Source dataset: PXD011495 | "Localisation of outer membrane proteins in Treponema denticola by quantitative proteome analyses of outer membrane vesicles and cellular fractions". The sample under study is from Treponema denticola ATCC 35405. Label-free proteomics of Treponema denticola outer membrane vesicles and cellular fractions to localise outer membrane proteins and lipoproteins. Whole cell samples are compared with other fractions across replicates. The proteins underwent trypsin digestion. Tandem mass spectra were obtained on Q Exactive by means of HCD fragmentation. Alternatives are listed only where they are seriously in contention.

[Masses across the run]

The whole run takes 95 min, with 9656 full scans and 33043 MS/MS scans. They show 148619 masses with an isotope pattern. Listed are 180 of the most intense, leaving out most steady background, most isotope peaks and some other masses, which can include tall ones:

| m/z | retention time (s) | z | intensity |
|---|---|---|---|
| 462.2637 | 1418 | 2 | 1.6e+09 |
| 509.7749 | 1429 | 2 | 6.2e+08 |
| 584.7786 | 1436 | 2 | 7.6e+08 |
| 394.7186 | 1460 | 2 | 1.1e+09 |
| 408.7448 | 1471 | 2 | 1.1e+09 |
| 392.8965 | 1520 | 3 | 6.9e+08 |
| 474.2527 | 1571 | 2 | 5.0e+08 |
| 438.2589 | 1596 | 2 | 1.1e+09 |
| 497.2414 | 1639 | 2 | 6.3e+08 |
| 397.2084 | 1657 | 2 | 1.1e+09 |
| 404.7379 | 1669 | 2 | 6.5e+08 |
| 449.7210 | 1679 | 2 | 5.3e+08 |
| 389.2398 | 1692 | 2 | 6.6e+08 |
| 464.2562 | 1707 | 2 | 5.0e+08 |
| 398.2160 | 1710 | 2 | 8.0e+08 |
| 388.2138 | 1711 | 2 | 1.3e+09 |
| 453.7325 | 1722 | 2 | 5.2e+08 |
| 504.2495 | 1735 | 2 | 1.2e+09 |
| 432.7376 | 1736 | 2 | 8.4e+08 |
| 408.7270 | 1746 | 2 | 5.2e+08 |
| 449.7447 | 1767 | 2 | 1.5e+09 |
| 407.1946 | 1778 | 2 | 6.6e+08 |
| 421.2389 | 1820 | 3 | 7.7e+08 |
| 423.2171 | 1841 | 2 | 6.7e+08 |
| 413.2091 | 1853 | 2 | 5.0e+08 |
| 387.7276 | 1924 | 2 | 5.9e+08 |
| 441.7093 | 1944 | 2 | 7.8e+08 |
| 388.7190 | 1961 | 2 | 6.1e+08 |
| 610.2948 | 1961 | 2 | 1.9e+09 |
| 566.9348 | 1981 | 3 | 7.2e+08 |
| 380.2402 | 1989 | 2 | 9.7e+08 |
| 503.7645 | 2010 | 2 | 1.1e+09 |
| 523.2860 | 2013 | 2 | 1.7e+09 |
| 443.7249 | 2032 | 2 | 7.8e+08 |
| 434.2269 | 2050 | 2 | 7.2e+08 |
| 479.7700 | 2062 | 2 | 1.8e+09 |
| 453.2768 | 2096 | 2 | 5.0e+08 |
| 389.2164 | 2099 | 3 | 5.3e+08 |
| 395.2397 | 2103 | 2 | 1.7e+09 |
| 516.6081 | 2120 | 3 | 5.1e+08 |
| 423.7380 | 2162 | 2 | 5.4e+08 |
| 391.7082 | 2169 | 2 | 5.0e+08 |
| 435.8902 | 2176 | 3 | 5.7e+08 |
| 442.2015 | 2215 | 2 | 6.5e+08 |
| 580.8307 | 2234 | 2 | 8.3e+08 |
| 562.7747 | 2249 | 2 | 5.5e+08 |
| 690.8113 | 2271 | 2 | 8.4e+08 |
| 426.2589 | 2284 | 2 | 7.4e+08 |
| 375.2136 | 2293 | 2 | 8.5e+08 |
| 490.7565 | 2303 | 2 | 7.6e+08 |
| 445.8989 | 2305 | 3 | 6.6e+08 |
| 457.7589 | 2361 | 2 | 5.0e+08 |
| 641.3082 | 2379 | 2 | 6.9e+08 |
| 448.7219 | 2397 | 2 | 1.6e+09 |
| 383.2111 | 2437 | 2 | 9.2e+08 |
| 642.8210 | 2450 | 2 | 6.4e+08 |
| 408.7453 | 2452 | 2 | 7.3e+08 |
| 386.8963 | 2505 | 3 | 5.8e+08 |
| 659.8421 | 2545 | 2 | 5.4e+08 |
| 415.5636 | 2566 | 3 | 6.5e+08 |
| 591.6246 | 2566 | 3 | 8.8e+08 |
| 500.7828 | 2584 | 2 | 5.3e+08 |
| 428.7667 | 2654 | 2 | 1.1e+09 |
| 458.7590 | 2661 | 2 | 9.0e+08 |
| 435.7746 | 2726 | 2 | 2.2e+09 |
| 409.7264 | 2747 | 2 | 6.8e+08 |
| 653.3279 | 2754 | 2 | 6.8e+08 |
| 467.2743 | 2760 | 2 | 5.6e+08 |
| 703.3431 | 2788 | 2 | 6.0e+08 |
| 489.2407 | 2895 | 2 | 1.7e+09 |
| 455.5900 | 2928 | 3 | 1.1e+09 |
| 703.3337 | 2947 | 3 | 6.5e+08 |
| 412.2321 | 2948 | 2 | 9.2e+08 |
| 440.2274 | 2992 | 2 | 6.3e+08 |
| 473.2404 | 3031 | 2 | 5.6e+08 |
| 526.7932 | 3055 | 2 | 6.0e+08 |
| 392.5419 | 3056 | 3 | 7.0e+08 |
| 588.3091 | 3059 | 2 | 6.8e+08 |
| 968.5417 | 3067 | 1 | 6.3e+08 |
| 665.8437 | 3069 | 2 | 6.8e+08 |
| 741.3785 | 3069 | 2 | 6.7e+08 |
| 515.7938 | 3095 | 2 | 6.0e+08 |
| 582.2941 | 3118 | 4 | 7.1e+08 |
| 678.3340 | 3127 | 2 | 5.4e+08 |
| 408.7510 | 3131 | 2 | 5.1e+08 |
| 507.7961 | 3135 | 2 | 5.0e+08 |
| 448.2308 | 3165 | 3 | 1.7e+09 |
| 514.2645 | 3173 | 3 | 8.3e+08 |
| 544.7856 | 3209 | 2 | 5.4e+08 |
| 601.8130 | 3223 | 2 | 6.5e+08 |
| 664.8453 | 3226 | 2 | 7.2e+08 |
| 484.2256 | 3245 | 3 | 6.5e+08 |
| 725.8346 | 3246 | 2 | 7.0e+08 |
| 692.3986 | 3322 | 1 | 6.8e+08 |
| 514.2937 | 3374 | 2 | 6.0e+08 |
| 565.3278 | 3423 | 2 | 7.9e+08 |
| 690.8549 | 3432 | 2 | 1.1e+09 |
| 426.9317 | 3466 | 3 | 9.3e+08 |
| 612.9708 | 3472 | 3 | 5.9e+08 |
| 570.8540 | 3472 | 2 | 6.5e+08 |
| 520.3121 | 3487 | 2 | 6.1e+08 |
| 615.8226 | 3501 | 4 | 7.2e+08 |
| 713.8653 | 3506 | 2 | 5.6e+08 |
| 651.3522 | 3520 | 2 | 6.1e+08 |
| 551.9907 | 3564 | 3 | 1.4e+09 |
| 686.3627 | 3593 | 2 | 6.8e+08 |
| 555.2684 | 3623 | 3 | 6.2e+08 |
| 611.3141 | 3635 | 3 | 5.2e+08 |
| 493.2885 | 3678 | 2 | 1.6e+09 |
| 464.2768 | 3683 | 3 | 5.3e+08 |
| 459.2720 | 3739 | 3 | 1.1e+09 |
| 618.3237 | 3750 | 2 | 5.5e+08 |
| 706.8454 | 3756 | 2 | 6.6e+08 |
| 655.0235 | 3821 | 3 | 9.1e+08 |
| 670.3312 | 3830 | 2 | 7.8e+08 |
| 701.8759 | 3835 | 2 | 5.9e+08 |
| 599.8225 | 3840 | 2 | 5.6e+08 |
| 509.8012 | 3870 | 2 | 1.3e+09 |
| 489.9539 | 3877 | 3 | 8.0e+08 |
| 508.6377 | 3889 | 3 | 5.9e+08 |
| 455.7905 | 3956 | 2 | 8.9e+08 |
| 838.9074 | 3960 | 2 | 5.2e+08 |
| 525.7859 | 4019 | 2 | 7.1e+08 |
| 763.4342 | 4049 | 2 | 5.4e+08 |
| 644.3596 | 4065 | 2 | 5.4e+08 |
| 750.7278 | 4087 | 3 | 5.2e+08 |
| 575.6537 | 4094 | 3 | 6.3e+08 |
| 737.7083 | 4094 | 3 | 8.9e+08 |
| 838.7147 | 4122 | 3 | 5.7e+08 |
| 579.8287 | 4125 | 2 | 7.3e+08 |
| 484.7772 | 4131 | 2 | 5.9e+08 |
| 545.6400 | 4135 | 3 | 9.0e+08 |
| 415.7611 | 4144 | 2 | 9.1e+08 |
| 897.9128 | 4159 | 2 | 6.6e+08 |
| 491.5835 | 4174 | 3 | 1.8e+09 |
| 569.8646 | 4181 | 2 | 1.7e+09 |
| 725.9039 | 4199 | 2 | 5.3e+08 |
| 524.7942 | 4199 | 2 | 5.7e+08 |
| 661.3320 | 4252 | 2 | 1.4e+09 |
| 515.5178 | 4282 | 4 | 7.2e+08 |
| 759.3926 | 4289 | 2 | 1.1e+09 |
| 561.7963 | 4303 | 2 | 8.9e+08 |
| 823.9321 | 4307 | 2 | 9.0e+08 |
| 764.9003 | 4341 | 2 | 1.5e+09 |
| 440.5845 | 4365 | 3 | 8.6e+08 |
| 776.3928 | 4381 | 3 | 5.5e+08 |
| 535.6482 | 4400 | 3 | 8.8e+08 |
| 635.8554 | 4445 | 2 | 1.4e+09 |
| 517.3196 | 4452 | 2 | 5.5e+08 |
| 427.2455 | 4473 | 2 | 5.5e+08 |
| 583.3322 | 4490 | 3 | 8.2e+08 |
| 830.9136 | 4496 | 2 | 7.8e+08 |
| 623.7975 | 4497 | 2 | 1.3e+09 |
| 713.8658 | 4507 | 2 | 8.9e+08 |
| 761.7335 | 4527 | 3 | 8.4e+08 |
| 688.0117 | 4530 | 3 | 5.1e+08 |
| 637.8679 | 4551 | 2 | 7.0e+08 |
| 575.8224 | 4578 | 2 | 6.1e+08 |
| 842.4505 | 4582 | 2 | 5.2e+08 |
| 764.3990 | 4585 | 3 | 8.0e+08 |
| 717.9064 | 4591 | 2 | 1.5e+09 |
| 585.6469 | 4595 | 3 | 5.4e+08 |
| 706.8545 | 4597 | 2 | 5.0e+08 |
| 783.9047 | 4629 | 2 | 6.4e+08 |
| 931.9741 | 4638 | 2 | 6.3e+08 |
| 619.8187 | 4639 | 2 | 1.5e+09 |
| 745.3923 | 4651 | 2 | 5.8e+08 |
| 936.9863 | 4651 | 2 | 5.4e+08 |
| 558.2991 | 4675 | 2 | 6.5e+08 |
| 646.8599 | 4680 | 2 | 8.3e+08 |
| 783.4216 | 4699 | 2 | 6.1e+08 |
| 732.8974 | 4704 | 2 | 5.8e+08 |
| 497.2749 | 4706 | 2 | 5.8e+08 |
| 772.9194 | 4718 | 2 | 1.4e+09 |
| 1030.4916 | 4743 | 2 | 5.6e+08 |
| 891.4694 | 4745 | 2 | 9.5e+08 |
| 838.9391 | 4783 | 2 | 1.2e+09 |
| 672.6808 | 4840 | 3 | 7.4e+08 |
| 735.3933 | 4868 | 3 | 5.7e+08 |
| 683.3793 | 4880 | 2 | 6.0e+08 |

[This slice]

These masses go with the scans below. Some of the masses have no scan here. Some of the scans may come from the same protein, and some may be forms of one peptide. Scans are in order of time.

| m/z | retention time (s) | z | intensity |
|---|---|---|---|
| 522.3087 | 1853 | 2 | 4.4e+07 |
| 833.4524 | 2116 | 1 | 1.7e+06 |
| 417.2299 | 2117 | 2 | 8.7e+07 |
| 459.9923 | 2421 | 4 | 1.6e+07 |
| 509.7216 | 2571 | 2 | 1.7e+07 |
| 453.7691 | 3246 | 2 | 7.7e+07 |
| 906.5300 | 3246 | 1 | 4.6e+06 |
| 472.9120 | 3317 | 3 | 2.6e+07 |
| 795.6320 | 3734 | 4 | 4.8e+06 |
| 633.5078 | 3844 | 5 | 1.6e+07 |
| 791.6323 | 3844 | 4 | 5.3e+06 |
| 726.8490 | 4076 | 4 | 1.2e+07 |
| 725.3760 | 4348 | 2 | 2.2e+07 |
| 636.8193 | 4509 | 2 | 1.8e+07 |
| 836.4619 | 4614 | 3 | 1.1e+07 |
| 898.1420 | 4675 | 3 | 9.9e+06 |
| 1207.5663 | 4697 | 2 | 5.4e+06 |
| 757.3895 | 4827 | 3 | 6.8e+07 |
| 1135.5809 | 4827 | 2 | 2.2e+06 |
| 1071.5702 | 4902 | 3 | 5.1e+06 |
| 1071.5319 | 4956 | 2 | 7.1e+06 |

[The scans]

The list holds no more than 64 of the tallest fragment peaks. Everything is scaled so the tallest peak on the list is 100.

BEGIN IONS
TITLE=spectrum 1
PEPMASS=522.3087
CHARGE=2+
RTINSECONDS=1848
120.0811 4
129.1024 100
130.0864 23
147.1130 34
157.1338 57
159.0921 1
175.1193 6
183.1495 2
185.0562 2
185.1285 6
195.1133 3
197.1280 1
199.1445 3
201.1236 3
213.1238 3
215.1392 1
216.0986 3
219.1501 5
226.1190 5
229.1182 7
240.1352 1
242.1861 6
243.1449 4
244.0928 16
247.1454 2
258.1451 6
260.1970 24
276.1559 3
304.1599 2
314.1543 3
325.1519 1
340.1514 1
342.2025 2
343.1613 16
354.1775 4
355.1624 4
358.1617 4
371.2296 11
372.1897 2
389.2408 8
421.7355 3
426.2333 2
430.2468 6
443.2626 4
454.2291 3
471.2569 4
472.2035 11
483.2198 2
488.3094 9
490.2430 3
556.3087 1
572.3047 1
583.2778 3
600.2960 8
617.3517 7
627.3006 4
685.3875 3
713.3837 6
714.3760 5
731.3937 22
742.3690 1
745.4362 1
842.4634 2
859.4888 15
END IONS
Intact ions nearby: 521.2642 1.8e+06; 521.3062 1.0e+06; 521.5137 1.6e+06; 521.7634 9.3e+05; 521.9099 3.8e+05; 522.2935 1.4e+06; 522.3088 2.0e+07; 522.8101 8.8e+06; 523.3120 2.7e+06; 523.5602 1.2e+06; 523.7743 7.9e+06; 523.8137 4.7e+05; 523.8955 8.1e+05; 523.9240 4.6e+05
Best hit: AIKNEVELK
Probability: 0.99
Protein: Peptidase, M24 family protein (TDE_1482, Q73MM6)
Ions assigned: [(129.1024, "y1-H2O"), (130.0864, "y1-NH3"), (147.1130, "y1"), (157.1338, "a2"), (185.1285, "b2"), (201.1236, "int EV-CO"), (216.0986, "int NE-CO"), (229.1182, "int EV"), (242.1861, "y2-H2O"), (243.1449, "int KN"), (244.0928, "int NE"), (260.1970, "y2"), (325.1519, "int NEV-H2O"), (340.1514, "int EVE-H2O"), (342.2025, "int VEL"), (343.1613, "int NEV"), (354.1775, "int KNE-H2O"), (358.1617, "int EVE"), (371.2296, "y3-H2O"), (372.1897, "int KNE"), (389.2408, "y3"), (421.7355, "y7-NH3++"), (430.2468, "y7++"), (471.2569, "int KNEV"), (472.2035, "int NEVE"), (488.3094, "y4"), (556.3087, "b5"), (617.3517, "y5"), (713.3837, "y6-H2O"), (731.3937, "y6"), (842.4634, "y7-NH3"), (859.4888, "y7")]

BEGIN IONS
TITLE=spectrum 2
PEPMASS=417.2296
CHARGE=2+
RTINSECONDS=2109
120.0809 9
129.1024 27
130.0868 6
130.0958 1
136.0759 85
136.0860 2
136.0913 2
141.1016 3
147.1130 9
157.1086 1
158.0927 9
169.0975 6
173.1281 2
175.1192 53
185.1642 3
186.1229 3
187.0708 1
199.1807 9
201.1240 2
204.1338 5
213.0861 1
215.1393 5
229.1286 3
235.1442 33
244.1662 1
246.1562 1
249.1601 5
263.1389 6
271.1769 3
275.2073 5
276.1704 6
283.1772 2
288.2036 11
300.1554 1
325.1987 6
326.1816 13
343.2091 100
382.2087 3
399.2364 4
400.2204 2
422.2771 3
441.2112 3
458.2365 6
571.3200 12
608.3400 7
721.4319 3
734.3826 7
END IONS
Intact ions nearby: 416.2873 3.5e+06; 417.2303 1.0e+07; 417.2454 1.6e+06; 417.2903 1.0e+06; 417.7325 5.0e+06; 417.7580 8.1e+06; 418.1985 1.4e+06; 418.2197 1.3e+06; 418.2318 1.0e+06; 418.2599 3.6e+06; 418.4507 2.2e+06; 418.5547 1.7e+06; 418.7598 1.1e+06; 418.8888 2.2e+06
Best hit: VYIDPAR
Probability: 0.99
Protein: Peptidase, M24 family protein (TDE_1482, Q73MM6)
Ions assigned: [(136.0759, "imm(Y)"), (141.1016, "int PA-CO"), (157.1086, "y1-H2O"), (158.0927, "y1-NH3"), (169.0975, "int PA"), (175.1192, "y1"), (213.0861, "int DP"), (229.1286, "y2-NH3"), (235.1442, "a2"), (246.1562, "y2"), (263.1389, "b2"), (325.1987, "y3-H2O"), (326.1816, "y3-NH3"), (343.2091, "y3"), (441.2112, "y4-NH3"), (458.2365, "y4"), (571.3200, "y5"), (734.3826, "y6")]

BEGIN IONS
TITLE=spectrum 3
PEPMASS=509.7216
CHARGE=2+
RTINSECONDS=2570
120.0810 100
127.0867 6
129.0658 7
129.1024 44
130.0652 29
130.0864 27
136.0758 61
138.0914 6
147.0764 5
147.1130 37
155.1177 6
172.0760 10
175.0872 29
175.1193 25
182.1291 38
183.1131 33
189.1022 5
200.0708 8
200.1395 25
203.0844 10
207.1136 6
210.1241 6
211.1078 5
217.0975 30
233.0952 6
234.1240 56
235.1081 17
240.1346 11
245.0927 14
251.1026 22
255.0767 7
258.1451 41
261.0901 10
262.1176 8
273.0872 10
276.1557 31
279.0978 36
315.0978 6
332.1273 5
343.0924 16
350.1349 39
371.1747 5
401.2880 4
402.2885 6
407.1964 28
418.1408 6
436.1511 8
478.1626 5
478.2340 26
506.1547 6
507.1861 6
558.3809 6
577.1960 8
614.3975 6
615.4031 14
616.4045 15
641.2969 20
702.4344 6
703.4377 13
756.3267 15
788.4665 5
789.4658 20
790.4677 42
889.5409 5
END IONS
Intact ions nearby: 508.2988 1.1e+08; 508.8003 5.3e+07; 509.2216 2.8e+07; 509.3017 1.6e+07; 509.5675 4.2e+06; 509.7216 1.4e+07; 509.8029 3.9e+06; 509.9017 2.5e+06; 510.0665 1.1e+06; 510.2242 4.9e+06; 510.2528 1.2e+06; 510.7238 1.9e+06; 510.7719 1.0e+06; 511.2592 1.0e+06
Best hit: NFDYAMEK via the M+1 peak
Probability: 0.99
Protein: Peptidase, M24 family protein (TDE_1482, Q73MM6)
Ions assigned: [(120.0810, "imm(F)"), (129.1024, "y1-H2O"), (130.0864, "y1-NH3"), (136.0758, "imm(Y)"), (147.1130, "y1"), (234.1240, "a2"), (245.0927, "b2-NH3"), (258.1451, "y2-H2O"), (262.1176, "b2"), (276.1557, "y2"), (332.1273, "int AME"), (350.1349, "int DYA"), (407.1964, "y3"), (478.2340, "y4"), (641.2969, "y5"), (756.3267, "y6")]

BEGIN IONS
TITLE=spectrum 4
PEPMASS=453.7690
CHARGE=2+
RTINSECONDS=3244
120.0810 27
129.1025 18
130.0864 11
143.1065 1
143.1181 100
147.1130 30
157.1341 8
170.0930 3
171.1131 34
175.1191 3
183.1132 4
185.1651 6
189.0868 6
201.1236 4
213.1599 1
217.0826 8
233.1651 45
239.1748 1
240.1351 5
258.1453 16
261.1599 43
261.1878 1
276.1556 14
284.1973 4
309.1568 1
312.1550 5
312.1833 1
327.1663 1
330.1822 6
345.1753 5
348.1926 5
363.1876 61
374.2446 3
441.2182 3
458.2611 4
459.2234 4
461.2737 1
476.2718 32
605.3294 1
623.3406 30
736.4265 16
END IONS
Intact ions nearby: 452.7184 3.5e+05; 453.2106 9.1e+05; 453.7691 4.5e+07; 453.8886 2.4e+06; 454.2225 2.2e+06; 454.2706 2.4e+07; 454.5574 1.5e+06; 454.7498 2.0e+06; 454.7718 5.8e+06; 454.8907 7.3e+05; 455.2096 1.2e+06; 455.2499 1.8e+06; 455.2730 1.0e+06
Best hit: AVIFISEK
Probability: 0.99
Protein: Peptidase, M24 family protein (TDE_1482, Q73MM6)
Ions assigned: [(120.0810, "imm(F)"), (129.1025, "y1-H2O"), (130.0864, "y1-NH3"), (143.1181, "a2"), (147.1130, "y1"), (171.1131, "b2"), (183.1132, "int IS-H2O"), (185.1651, "int VI-CO"), (189.0868, "int SE-CO"), (201.1236, "int IS"), (213.1599, "int VI"), (217.0826, "int SE"), (233.1651, "int IF-CO"), (258.1453, "y2-H2O"), (261.1599, "int IF"), (276.1556, "y2"), (284.1973, "b3"), (330.1822, "int FIS-H2O"), (345.1753, "y3-H2O"), (348.1926, "int FIS"), (363.1876, "y3"), (374.2446, "int IFI"), (458.2611, "y4-H2O"), (461.2737, "int IFIS"), (476.2718, "y4"), (605.3294, "y5-H2O"), (623.3406, "y5"), (736.4265, "y6")]

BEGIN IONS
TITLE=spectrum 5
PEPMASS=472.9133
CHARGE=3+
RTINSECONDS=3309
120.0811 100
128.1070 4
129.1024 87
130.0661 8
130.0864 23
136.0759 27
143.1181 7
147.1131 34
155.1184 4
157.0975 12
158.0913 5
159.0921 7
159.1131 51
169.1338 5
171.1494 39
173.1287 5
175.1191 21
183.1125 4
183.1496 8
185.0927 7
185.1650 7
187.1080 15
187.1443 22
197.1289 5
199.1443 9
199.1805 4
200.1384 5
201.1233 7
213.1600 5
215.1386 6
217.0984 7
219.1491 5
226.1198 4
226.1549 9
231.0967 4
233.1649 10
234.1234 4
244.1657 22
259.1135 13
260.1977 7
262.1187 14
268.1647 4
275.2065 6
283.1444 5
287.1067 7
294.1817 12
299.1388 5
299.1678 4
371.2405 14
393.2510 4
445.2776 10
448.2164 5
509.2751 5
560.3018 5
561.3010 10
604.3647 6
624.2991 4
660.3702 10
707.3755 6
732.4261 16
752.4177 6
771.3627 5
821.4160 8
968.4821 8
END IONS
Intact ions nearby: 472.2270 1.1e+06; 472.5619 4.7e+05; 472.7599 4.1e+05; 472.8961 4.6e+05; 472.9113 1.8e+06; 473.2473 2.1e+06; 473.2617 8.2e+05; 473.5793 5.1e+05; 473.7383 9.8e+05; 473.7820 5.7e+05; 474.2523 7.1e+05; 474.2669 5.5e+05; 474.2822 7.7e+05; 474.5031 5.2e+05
Best hit: VVSVFNFDSM[Oxidation]KK
Probability: 0.99
Protein: Peptidase, M24 family protein (TDE_1482, Q73MM6)
Ions assigned: [(120.0811, "imm(F)"), (129.1024, "y1-H2O"), (130.0864, "y1-NH3"), (147.1131, "y1"), (171.1494, "a2"), (199.1443, "b2"), (268.1647, "b3-H2O"), (275.2065, "y2"), (445.2776, "y4-CH4SO"), (448.2164, "int SVFN"), (509.2751, "y4"), (560.3018, "y5-CH4SO"), (624.2991, "y5"), (707.3755, "y6-CH4SO"), (771.3627, "y6"), (821.4160, "y7-CH4SO"), (968.4821, "y8-CH4SO")]

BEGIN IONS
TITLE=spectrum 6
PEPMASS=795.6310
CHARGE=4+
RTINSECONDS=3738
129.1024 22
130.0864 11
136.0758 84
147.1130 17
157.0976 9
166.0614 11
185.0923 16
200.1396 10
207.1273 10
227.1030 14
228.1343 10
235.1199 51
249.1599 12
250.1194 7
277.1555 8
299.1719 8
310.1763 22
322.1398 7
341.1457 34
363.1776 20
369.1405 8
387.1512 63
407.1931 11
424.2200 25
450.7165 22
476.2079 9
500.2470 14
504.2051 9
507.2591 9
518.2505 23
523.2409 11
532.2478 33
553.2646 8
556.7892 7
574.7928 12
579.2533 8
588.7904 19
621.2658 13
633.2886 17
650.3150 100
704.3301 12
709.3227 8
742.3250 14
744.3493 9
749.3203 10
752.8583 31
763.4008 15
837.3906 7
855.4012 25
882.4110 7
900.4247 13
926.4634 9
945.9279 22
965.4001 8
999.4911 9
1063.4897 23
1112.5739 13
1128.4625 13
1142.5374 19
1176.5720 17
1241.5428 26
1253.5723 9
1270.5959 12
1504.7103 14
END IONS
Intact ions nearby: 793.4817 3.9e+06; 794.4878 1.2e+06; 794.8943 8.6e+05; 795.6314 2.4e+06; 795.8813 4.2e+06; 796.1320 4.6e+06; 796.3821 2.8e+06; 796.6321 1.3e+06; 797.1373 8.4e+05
Best hit: M[Oxidation]KEHSLSAYLIPSSDPHQSEYLPENYK
Probability: 0.99
Protein: Peptidase, M24 family protein (TDE_1482, Q73MM6)
Ions assigned: [(129.1024, "y1-H2O"), (130.0864, "y1-NH3"), (136.0758, "imm(Y)"), (147.1130, "y1"), (157.0976, "int PS-CO"), (185.0923, "int PS"), (227.1030, "int PE"), (235.1199, "int PH"), (249.1599, "int YL-CO"), (277.1555, "int YL"), (310.1763, "y2"), (322.1398, "int SAY"), (341.1457, "int PEN"), (363.1776, "int PHQ"), (387.1512, "int PSSD"), (407.1931, "y3-NH3"), (424.2200, "y3"), (450.7165, "b8++"), (523.2409, "b9-H2O++"), (532.2478, "b9++"), (553.2646, "y4"), (579.2533, "int PHQSE"), (588.7904, "b10++"), (621.2658, "int PSSDPH"), (633.2886, "y5-NH3"), (650.3150, "y5"), (704.3301, "y11++"), (744.3493, "y12-NH3++"), (752.8583, "y12++"), (763.4008, "y6"), (882.4110, "b8-H2O"), (900.4247, "b8"), (926.4634, "y7"), (945.9279, "y16++"), (999.4911, "b9-CH4SO"), (1063.4897, "b9"), (1112.5739, "b10-CH4SO"), (1142.5374, "y9"), (1176.5720, "b10"), (1253.5723, "y10-NH3"), (1270.5959, "y10"), (1504.7103, "y12")]

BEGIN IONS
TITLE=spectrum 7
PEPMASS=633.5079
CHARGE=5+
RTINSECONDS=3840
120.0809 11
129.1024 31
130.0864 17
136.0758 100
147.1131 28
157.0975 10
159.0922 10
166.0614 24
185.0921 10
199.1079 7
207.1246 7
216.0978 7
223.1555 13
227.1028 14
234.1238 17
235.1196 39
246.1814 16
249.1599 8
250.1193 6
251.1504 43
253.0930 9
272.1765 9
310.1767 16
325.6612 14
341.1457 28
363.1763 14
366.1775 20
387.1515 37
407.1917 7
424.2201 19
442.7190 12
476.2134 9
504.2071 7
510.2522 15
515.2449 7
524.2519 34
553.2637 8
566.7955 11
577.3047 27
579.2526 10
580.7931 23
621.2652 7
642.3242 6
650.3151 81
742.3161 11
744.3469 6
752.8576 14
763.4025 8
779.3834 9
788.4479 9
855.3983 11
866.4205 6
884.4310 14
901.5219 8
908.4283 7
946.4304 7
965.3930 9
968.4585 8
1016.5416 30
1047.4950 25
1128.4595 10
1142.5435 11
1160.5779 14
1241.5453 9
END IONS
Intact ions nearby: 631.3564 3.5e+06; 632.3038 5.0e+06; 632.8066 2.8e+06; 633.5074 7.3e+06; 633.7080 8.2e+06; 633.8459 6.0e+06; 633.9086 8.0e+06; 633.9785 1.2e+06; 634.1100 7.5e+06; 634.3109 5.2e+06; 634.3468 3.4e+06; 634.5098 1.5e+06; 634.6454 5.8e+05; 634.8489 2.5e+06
Relative to scan 6, this peptide measures about 15.99 Da lighter. The peaks in common include that scan's y1, y2, y3, y4, y5, y6, y9 and y12++. Moved by the same mass, divided by the ion's charge: that scan's b8 to 884.4310, b8++ to 442.7190, b9 to 1047.4950, b9++ to 524.2519, b10 to 1160.5779.
Best hit: MKEHSLSAYLIPSSDPHQSEYLPENYK
Probability: 0.90
Protein: Peptidase, M24 family protein (TDE_1482, Q73MM6)
Ions assigned: [(129.1024, "y1-H2O"), (130.0864, "y1-NH3"), (136.0758, "imm(Y)"), (147.1131, "y1"), (157.0975, "int PS-CO"), (185.0921, "int PS"), (199.1079, "int PE-CO"), (207.1246, "int PH-CO"), (216.0978, "int QS"), (227.1028, "int PE"), (235.1196, "int PH"), (310.1767, "y2"), (325.6612, "y5++"), (341.1457, "int PEN"), (363.1763, "int PHQ"), (387.1515, "int PSSD"), (424.2201, "y3"), (442.7190, "b8++"), (504.2071, "int PENY"), (515.2449, "b9-H2O++"), (524.2519, "b9++"), (553.2637, "y4"), (579.2526, "int PHQSE"), (580.7931, "b10++"), (621.2652, "int PSSDPH"), (650.3151, "y5"), (742.3161, "int PHQSEY"), (744.3469, "y12-NH3++"), (752.8576, "y12++"), (763.4025, "y6"), (866.4205, "b8-H2O"), (884.4310, "b8"), (1047.4950, "b9"), (1142.5435, "y9"), (1160.5779, "b10")]
Likely also present: LHDIWNLEVK (2+, m/z 633.85): y2 246.1814, b2 251.1504, b3 366.1775, b6 779.3834, y7 901.5219, y8 1016.5416

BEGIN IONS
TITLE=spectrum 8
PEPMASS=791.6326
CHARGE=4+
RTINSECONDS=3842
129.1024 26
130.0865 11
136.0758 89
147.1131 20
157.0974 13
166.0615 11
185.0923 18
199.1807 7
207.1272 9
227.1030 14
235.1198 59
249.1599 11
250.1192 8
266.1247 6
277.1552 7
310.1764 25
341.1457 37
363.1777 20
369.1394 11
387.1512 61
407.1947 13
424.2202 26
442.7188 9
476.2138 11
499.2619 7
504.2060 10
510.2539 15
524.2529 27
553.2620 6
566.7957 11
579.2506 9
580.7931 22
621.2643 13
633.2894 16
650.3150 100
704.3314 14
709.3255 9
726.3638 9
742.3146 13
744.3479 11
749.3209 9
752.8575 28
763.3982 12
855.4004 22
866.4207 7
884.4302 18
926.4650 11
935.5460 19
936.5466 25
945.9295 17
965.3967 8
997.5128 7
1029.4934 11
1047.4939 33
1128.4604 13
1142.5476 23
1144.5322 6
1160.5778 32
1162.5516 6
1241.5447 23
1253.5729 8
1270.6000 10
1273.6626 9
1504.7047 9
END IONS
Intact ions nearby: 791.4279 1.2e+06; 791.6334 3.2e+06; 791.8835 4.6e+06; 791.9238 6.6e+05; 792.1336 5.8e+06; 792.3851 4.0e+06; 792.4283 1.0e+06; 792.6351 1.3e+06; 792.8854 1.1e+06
The same neutral mass as scan 7, at another charge and at about the same time. Shared peaks include scan 7's y1, y2, y3, y4, y5, y6, y9 and y12++.
Best hit: MKEHSLSAYLIPSSDPHQSEYLPENYK
Probability: 0.99
Protein: Peptidase, M24 family protein (TDE_1482, Q73MM6)
Ions assigned: [(129.1024, "y1-H2O"), (130.0865, "y1-NH3"), (136.0758, "imm(Y)"), (147.1131, "y1"), (157.0974, "int PS-CO"), (185.0923, "int PS"), (227.1030, "int PE"), (235.1198, "int PH"), (249.1599, "int YL-CO"), (266.1247, "int HQ"), (277.1552, "int YL"), (310.1764, "y2"), (341.1457, "int PEN"), (363.1777, "int PHQ"), (387.1512, "int PSSD"), (424.2202, "y3"), (442.7188, "b8++"), (504.2060, "int PENY"), (524.2529, "b9++"), (553.2620, "y4"), (579.2506, "int PHQSE"), (580.7931, "b10++"), (621.2643, "int PSSDPH"), (633.2894, "y5-NH3"), (650.3150, "y5"), (704.3314, "y11++"), (726.3638, "b6"), (742.3146, "int PHQSEY"), (744.3479, "y12-NH3++"), (752.8575, "y12++"), (763.3982, "y6"), (866.4207, "b8-H2O"), (884.4302, "b8"), (926.4650, "y7"), (945.9295, "y16++"), (1047.4939, "b9"), (1142.5476, "y9"), (1160.5778, "b10"), (1253.5729, "y10-NH3"), (1270.6000, "y10"), (1273.6626, "b11"), (1504.7047, "y12")]

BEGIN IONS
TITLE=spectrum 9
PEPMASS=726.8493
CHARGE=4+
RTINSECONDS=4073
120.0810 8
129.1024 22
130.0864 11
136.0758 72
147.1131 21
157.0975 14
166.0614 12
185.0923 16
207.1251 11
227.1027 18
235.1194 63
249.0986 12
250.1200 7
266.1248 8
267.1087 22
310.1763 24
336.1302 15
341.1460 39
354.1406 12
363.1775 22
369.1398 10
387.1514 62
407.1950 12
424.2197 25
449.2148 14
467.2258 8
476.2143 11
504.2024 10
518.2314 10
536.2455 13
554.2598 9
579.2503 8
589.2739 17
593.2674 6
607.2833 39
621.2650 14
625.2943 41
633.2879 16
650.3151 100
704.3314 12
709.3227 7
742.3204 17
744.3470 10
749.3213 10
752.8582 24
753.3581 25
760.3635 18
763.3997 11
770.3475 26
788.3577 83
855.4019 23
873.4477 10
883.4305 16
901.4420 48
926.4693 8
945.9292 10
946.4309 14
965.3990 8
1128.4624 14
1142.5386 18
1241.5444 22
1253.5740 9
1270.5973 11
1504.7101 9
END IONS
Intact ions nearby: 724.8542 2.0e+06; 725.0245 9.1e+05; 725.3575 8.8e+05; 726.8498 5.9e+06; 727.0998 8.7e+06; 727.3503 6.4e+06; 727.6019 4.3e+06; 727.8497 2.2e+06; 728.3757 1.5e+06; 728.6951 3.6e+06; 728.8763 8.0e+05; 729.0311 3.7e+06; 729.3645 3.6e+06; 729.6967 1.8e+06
Relative to scan 8, the neutral mass is about 259.13 Da lighter. Shared peaks include scan 8's y6, y7, y9, y10, y11++, y12, y12++ and y16++. Shifted by that mass: scan 8's b6 to 467.2258 (b4 here), b8 to 625.2943 (b6 here), b9 to 788.3577 (b7 here), b10 to 901.4420 (b8 here).
Best hit: EHSLSAYLIPSSDPHQSEYLPENYK
Probability: 0.99
Protein: Peptidase, M24 family protein (TDE_1482, Q73MM6)
Ions assigned: [(129.1024, "y1-H2O"), (130.0864, "y1-NH3"), (136.0758, "imm(Y)"), (147.1131, "y1"), (157.0975, "int PS-CO"), (185.0923, "int PS"), (207.1251, "int PH-CO"), (227.1027, "int PE"), (235.1194, "int PH"), (249.0986, "b2-H2O"), (266.1248, "int HQ"), (267.1087, "b2"), (310.1763, "y2"), (336.1302, "b3-H2O"), (341.1460, "int PEN"), (354.1406, "b3"), (363.1775, "int PHQ"), (387.1514, "int PSSD"), (407.1950, "y3-NH3"), (424.2197, "y3"), (449.2148, "b4-H2O"), (467.2258, "b4"), (536.2455, "b5-H2O"), (554.2598, "b5"), (579.2503, "int PHQSE"), (607.2833, "b6-H2O"), (621.2650, "int PSSDPH"), (625.2943, "b6"), (633.2879, "y5-NH3"), (650.3151, "y5"), (704.3314, "y11++"), (742.3204, "int PHQSEY"), (744.3470, "y12-NH3++"), (752.8582, "y12++"), (753.3581, "y12++ isotope"), (760.3635, "a7"), (763.3997, "y6"), (770.3475, "b7-H2O"), (788.3577, "b7"), (873.4477, "a8"), (883.4305, "b8-H2O"), (901.4420, "b8"), (926.4693, "y7"), (945.9292, "y16++"), (946.4309, "y16++ isotope"), (1142.5386, "y9"), (1253.5740, "y10-NH3"), (1270.5973, "y10"), (1504.7101, "y12")]

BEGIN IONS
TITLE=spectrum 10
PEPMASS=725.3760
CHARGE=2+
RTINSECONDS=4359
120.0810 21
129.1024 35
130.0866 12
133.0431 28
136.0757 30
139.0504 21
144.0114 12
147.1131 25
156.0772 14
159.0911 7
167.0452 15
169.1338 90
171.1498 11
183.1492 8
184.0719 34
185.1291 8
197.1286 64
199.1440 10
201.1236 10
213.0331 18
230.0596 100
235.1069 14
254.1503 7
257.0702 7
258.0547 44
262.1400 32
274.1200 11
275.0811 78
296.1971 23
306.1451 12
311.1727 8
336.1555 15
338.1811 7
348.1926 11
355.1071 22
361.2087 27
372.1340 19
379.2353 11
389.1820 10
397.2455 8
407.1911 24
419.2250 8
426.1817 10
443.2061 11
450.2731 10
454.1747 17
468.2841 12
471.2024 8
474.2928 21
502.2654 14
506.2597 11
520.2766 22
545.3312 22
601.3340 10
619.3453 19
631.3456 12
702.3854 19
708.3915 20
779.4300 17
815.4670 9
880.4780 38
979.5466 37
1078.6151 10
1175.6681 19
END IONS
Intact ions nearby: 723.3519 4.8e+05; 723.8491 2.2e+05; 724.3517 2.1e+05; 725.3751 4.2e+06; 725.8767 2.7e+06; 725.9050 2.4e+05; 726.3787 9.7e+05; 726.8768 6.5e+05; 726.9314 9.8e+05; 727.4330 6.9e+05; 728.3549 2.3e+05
Best hit: C[Carbamidomethyl]NPVVTAYALVDK
Probability: 0.99
Protein: Peptidase, M24 family protein (TDE_1482, Q73MM6)
Ions assigned: [(129.1024, "y1-H2O"), (130.0866, "y1-NH3"), (133.0431, "a1"), (136.0757, "imm(Y)"), (147.1131, "y1"), (257.0702, "b2-H2O"), (258.0547, "b2-NH3"), (262.1400, "y2"), (275.0811, "b2"), (296.1971, "int PVV"), (306.1451, "int AYA"), (311.1727, "int NPV"), (336.1555, "int TAY"), (348.1926, "int YAL"), (355.1071, "b3-NH3"), (361.2087, "y3"), (372.1340, "b3"), (397.2455, "int PVVT"), (407.1911, "int TAYA"), (443.2061, "a4"), (454.1747, "b4-NH3"), (468.2841, "int PVVTA"), (471.2024, "b4"), (474.2928, "y4"), (545.3312, "y5"), (631.3456, "int PVVTAY"), (708.3915, "y6"), (779.4300, "y7"), (880.4780, "y8"), (979.5466, "y9"), (1078.6151, "y10"), (1175.6681, "y11")]

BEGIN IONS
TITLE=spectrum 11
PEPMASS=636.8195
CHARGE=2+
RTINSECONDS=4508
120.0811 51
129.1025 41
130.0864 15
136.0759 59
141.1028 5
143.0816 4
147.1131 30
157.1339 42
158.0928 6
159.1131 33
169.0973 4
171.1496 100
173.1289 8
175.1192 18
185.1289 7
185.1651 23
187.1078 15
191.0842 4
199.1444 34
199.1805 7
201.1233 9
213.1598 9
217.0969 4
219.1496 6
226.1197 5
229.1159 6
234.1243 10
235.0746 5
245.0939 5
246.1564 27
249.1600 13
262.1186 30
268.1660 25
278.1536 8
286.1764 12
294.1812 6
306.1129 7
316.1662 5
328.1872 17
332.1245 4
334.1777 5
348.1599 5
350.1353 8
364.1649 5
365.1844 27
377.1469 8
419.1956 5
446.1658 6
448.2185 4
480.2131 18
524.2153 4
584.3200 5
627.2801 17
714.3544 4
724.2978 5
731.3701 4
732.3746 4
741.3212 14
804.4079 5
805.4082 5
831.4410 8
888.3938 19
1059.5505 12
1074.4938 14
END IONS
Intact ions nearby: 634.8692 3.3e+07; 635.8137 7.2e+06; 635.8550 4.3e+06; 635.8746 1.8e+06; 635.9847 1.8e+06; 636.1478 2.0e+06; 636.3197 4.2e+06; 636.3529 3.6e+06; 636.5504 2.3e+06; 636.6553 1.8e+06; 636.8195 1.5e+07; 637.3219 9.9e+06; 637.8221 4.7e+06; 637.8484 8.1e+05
Relative to scan 5, this peptide measures about 144.09 Da lighter. Recurring here: scan 5's b2 and y1. Shifted by that mass: that scan's y4 to 365.1844 (y3 here), y5 to 480.2131 (y4 here), y6 to 627.2801 (y5 here).
Best hit: VVSVFNFDSMK
Probability: 0.99
Protein: Peptidase, M24 family protein (TDE_1482, Q73MM6)
Ions assigned: [(120.0811, "imm(F)"), (129.1025, "y1-H2O"), (130.0864, "y1-NH3"), (147.1131, "y1"), (159.1131, "int VS-CO"), (169.0973, "int VS-H2O"), (171.1496, "a2"), (187.1078, "int VS"), (199.1444, "b2"), (234.1243, "int FN-CO"), (262.1186, "int FN"), (268.1660, "b3-H2O"), (278.1536, "y2"), (286.1764, "b3"), (316.1662, "int SVF-H2O"), (332.1245, "int FDS-H2O"), (334.1777, "int SVF"), (348.1599, "y3-NH3"), (350.1353, "int FDS"), (365.1844, "y3"), (377.1469, "int NFD"), (448.2185, "int SVFN"), (480.2131, "y4"), (524.2153, "int FNFD"), (627.2801, "y5"), (724.2978, "y6-NH3"), (741.3212, "y6"), (888.3938, "y7"), (1074.4938, "y9")]

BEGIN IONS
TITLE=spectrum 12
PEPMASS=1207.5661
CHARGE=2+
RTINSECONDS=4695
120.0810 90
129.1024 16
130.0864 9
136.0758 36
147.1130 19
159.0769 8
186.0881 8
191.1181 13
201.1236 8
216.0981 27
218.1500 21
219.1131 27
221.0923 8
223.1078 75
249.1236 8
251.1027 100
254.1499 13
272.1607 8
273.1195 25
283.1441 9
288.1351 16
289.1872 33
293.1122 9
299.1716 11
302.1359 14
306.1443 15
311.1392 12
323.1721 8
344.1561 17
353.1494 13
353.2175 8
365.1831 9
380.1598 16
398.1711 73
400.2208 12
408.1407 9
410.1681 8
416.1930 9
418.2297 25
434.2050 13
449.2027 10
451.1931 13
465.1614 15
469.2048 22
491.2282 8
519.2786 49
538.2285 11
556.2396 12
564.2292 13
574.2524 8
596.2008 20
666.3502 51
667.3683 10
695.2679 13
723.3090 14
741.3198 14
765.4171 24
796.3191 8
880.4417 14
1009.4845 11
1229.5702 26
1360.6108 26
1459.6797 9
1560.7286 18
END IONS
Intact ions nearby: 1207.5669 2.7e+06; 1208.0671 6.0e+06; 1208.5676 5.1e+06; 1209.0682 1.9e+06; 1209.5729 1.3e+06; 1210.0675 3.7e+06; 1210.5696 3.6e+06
Best hit: SYFASQGITVMGYEDVFTEAAK
Probability: 0.99
Protein: Peptidase, M24 family protein (TDE_1482, Q73MM6)
Ions assigned: [(120.0810, "imm(F)"), (129.1024, "y1-H2O"), (130.0864, "y1-NH3"), (136.0758, "imm(Y)"), (147.1130, "y1"), (159.0769, "int AS"), (186.0881, "int QG"), (191.1181, "int FA-CO"), (201.1236, "y2-NH3"), (216.0981, "int SQ"), (218.1500, "y2"), (219.1131, "int FA"), (221.0923, "int GY"), (223.1078, "a2"), (249.1236, "int FT"), (251.1027, "b2"), (272.1607, "y3-NH3"), (273.1195, "int SQG"), (283.1441, "int YF-CO"), (288.1351, "int FAS-H2O"), (289.1872, "y3"), (293.1122, "int YE"), (299.1716, "int QGI"), (302.1359, "int TEA"), (306.1443, "int FAS"), (311.1392, "int YF"), (344.1561, "int ASQG"), (380.1598, "b3-H2O"), (398.1711, "b3"), (400.2208, "y4-H2O"), (408.1407, "int YED"), (418.2297, "y4"), (434.2050, "int FASQ"), (449.2027, "int FTEA"), (451.1931, "b4-H2O"), (465.1614, "int GYED"), (469.2048, "b4"), (519.2786, "y5"), (538.2285, "b5-H2O"), (556.2396, "b5"), (666.3502, "y6"), (723.3090, "b7-H2O"), (741.3198, "b7"), (765.4171, "y7"), (880.4417, "y8"), (1009.4845, "y9"), (1229.5702, "y11"), (1360.6108, "y12"), (1459.6797, "y13"), (1560.7286, "y14")]

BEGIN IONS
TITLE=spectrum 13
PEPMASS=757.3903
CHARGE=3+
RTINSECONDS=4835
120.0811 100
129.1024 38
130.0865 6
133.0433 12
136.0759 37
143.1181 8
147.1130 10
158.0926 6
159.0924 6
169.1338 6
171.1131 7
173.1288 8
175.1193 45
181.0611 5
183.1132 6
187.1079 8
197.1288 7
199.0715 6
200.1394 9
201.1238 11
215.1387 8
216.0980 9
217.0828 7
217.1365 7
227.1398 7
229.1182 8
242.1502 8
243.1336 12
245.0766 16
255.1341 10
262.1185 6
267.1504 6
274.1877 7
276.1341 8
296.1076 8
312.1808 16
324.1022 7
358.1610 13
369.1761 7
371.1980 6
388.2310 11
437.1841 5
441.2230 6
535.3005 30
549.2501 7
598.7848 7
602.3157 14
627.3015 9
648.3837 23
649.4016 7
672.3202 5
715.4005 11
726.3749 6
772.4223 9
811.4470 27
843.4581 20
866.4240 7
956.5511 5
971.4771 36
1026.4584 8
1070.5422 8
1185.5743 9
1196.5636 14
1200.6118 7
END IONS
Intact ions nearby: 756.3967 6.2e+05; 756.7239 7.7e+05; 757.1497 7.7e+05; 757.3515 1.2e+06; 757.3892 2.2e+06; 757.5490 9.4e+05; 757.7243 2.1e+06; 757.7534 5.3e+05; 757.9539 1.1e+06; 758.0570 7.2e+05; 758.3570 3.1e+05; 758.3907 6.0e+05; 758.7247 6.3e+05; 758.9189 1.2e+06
Best hit: KADSTVIGALEDVC[Carbamidomethyl]YLFNVR
Probability: 0.99
Protein: Peptidase, M24 family protein (TDE_1482, Q73MM6)
Ions assigned: [(120.0811, "imm(F)"), (133.0433, "imm(C(cam))"), (136.0759, "imm(Y)"), (143.1181, "int IG-CO"), (158.0926, "y1-NH3"), (171.1131, "int IG"), (173.1288, "int TV-CO"), (175.1193, "y1"), (183.1132, "b2-NH3"), (200.1394, "b2"), (201.1238, "int TV"), (215.1387, "int LE-CO"), (217.0828, "int ED-CO"), (242.1502, "int IGA"), (243.1336, "int LE"), (245.0766, "int ED"), (262.1185, "int FN"), (274.1877, "y2"), (296.1076, "int C[Carbamidomethyl]Y-CO"), (324.1022, "int C[Carbamidomethyl]Y"), (358.1610, "int LED"), (388.2310, "y3"), (437.1841, "int C[Carbamidomethyl]YL"), (535.3005, "y4"), (602.3157, "b6"), (648.3837, "y5"), (715.4005, "b7"), (772.4223, "b8"), (811.4470, "y6"), (843.4581, "b9"), (956.5511, "b10"), (971.4771, "y7"), (1070.5422, "y8"), (1185.5743, "y9"), (1200.6118, "b12")]

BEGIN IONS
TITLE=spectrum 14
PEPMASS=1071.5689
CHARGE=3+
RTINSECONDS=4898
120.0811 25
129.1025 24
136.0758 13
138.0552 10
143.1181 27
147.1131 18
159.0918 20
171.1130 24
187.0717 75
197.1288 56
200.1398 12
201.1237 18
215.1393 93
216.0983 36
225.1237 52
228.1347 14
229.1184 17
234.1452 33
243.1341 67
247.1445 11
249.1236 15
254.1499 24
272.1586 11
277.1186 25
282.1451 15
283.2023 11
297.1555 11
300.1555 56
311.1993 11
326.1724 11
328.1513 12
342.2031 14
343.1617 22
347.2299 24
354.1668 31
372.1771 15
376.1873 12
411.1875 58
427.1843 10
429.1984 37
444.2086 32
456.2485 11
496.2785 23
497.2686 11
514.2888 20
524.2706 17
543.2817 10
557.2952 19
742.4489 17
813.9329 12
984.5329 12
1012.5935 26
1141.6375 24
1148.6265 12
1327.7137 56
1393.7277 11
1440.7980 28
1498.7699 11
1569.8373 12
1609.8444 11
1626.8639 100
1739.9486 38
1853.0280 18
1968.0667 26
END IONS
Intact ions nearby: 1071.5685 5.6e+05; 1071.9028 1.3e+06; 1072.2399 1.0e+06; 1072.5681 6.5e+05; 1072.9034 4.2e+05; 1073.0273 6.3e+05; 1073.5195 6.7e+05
Best hit: ELEGIEFVTNIDLIGEIWENRPQAVLSK
Probability: 0.99
Protein: Peptidase, M24 family protein (TDE_1482, Q73MM6)
Ions assigned: [(120.0811, "imm(F)"), (129.1025, "y1-H2O"), (143.1181, "int GI-CO"), (147.1131, "y1"), (159.0918, "imm(W)"), (171.1130, "int GI"), (187.0717, "int EG"), (200.1398, "int NI-CO"), (201.1237, "int VT"), (215.1393, "a2"), (216.0983, "int TN"), (225.1237, "b2-H2O"), (228.1347, "int NI"), (229.1184, "int ID"), (234.1452, "y2"), (243.1341, "b2"), (247.1445, "int FV"), (249.1236, "int EF-CO"), (277.1186, "int EF"), (282.1451, "int LEG-H2O"), (297.1555, "int PQA"), (300.1555, "int LEG"), (342.2031, "int IDL"), (343.1617, "int NID"), (347.2299, "y3"), (354.1668, "b3-H2O"), (372.1771, "b3"), (376.1873, "int EFV"), (411.1875, "b4-H2O"), (429.1984, "b4"), (444.2086, "int TNID"), (456.2485, "int NIDL"), (524.2706, "b5-H2O"), (742.4489, "y7"), (813.9329, "y14++"), (984.5329, "y17++"), (1012.5935, "y9"), (1141.6375, "y10"), (1148.6265, "y20++"), (1327.7137, "y11"), (1440.7980, "y12"), (1569.8373, "y13"), (1609.8444, "y14-NH3"), (1626.8639, "y14"), (1739.9486, "y15"), (1853.0280, "y16"), (1968.0667, "y17")]

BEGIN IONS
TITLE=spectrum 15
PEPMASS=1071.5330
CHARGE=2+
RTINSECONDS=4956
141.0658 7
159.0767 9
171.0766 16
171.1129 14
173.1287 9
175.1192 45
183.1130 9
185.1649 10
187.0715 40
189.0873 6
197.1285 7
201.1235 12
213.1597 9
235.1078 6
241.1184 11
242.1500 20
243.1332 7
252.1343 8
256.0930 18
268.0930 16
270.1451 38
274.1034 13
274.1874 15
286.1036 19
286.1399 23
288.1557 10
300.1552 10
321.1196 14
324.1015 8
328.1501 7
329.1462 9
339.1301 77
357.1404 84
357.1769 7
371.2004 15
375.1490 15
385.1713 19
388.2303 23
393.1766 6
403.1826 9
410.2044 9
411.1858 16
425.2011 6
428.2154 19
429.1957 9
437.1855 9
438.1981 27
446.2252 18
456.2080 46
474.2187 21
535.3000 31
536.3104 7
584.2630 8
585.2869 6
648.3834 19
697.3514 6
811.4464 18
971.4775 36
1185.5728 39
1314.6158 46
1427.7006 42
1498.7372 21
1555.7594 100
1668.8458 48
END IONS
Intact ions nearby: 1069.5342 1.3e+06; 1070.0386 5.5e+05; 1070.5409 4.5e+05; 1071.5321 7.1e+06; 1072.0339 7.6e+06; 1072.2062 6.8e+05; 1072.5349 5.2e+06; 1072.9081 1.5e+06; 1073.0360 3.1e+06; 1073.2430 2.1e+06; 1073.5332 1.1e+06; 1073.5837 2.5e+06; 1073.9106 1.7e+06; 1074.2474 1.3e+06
Compared with scan 13, this peptide measures about 128.10 Da lighter. Shared peaks include that scan's y1, y2, y3, y4, y5, y6, y7 and y9. Moved by the same mass: that scan's b6 to 474.2187 (b5 here).
Best hit: ADSTVIGALEDVC[Carbamidomethyl]YLFNVR
Probability: 0.99
Protein: Peptidase, M24 family protein (TDE_1482, Q73MM6)
Ions assigned: [(159.0767, "a2"), (171.0766, "int ST-H2O"), (171.1129, "int IG"), (173.1287, "int TV-CO"), (175.1192, "y1"), (183.1130, "int TV-H2O"), (185.1649, "int VI-CO"), (187.0715, "b2"), (189.0873, "int ST"), (201.1235, "int TV"), (213.1597, "int VI"), (242.1500, "int IGA"), (243.1332, "int LE"), (256.0930, "b3-H2O"), (270.1451, "int STV-H2O"), (274.1034, "b3"), (274.1874, "y2"), (288.1557, "int STV"), (324.1015, "int C[Carbamidomethyl]Y"), (357.1404, "b4-H2O"), (371.2004, "y3-NH3"), (375.1490, "b4"), (388.2303, "y3"), (403.1826, "int DSTV"), (429.1957, "int ALED"), (437.1855, "int C[Carbamidomethyl]YL"), (446.2252, "a5"), (456.2080, "b5-H2O"), (474.2187, "b5"), (535.3000, "y4"), (648.3834, "y5"), (697.3514, "b8-H2O"), (811.4464, "y6"), (971.4775, "y7"), (1185.5728, "y9"), (1314.6158, "y10"), (1427.7006, "y11"), (1498.7372, "y12"), (1555.7594, "y13"), (1668.8458, "y14")]

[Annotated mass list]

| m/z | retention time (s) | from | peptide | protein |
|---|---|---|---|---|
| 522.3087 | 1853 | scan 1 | AIKNEVELK | Peptidase, M24 family protein (Q73MM6) |
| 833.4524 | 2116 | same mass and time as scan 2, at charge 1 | VYIDPAR | Peptidase, M24 family protein (Q73MM6) |
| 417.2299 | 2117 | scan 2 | VYIDPAR | Peptidase, M24 family protein (Q73MM6) |
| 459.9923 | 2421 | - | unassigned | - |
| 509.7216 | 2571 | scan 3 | NFDYAMEK via the M+1 peak | Peptidase, M24 family protein (Q73MM6) |
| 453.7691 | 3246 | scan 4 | AVIFISEK | Peptidase, M24 family protein (Q73MM6) |
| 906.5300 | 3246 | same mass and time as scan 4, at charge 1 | AVIFISEK | Peptidase, M24 family protein (Q73MM6) |
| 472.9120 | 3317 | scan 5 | VVSVFNFDSM[Oxidation]KK | Peptidase, M24 family protein (Q73MM6) |
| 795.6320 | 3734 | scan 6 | M[Oxidation]KEHSLSAYLIPSSDPHQSEYLPENYK | Peptidase, M24 family protein (Q73MM6) |
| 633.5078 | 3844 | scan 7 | MKEHSLSAYLIPSSDPHQSEYLPENYK | Peptidase, M24 family protein (Q73MM6) |
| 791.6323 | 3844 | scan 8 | MKEHSLSAYLIPSSDPHQSEYLPENYK | Peptidase, M24 family protein (Q73MM6) |
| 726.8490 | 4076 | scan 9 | EHSLSAYLIPSSDPHQSEYLPENYK | Peptidase, M24 family protein (Q73MM6) |
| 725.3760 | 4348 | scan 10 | C[Carbamidomethyl]NPVVTAYALVDK | Peptidase, M24 family protein (Q73MM6) |
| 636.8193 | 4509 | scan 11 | VVSVFNFDSMK | Peptidase, M24 family protein (Q73MM6) |
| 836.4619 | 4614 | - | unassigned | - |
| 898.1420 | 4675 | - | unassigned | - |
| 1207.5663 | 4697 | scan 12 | SYFASQGITVMGYEDVFTEAAK | Peptidase, M24 family protein (Q73MM6) |
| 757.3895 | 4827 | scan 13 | KADSTVIGALEDVC[Carbamidomethyl]YLFNVR | Peptidase, M24 family protein (Q73MM6) |
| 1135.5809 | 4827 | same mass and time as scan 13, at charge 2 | KADSTVIGALEDVC[Carbamidomethyl]YLFNVR | Peptidase, M24 family protein (Q73MM6) |
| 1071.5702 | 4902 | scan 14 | ELEGIEFVTNIDLIGEIWENRPQAVLSK | Peptidase, M24 family protein (Q73MM6) |
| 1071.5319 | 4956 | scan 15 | ADSTVIGALEDVC[Carbamidomethyl]YLFNVR | Peptidase, M24 family protein (Q73MM6) |

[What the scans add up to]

- Scans 1, 2, 3, 4, 5, 6, 7, 8, 9, 10, 11, 12, 13, 14 and 15: 13 peptides of Peptidase, M24 family protein (TDE_1482, Q73MM6). These scans cover residues 14-40, 116-155, 183-202, 208-220, 223-230, 238-259, 264-270 and 295-311 of its 585 residues.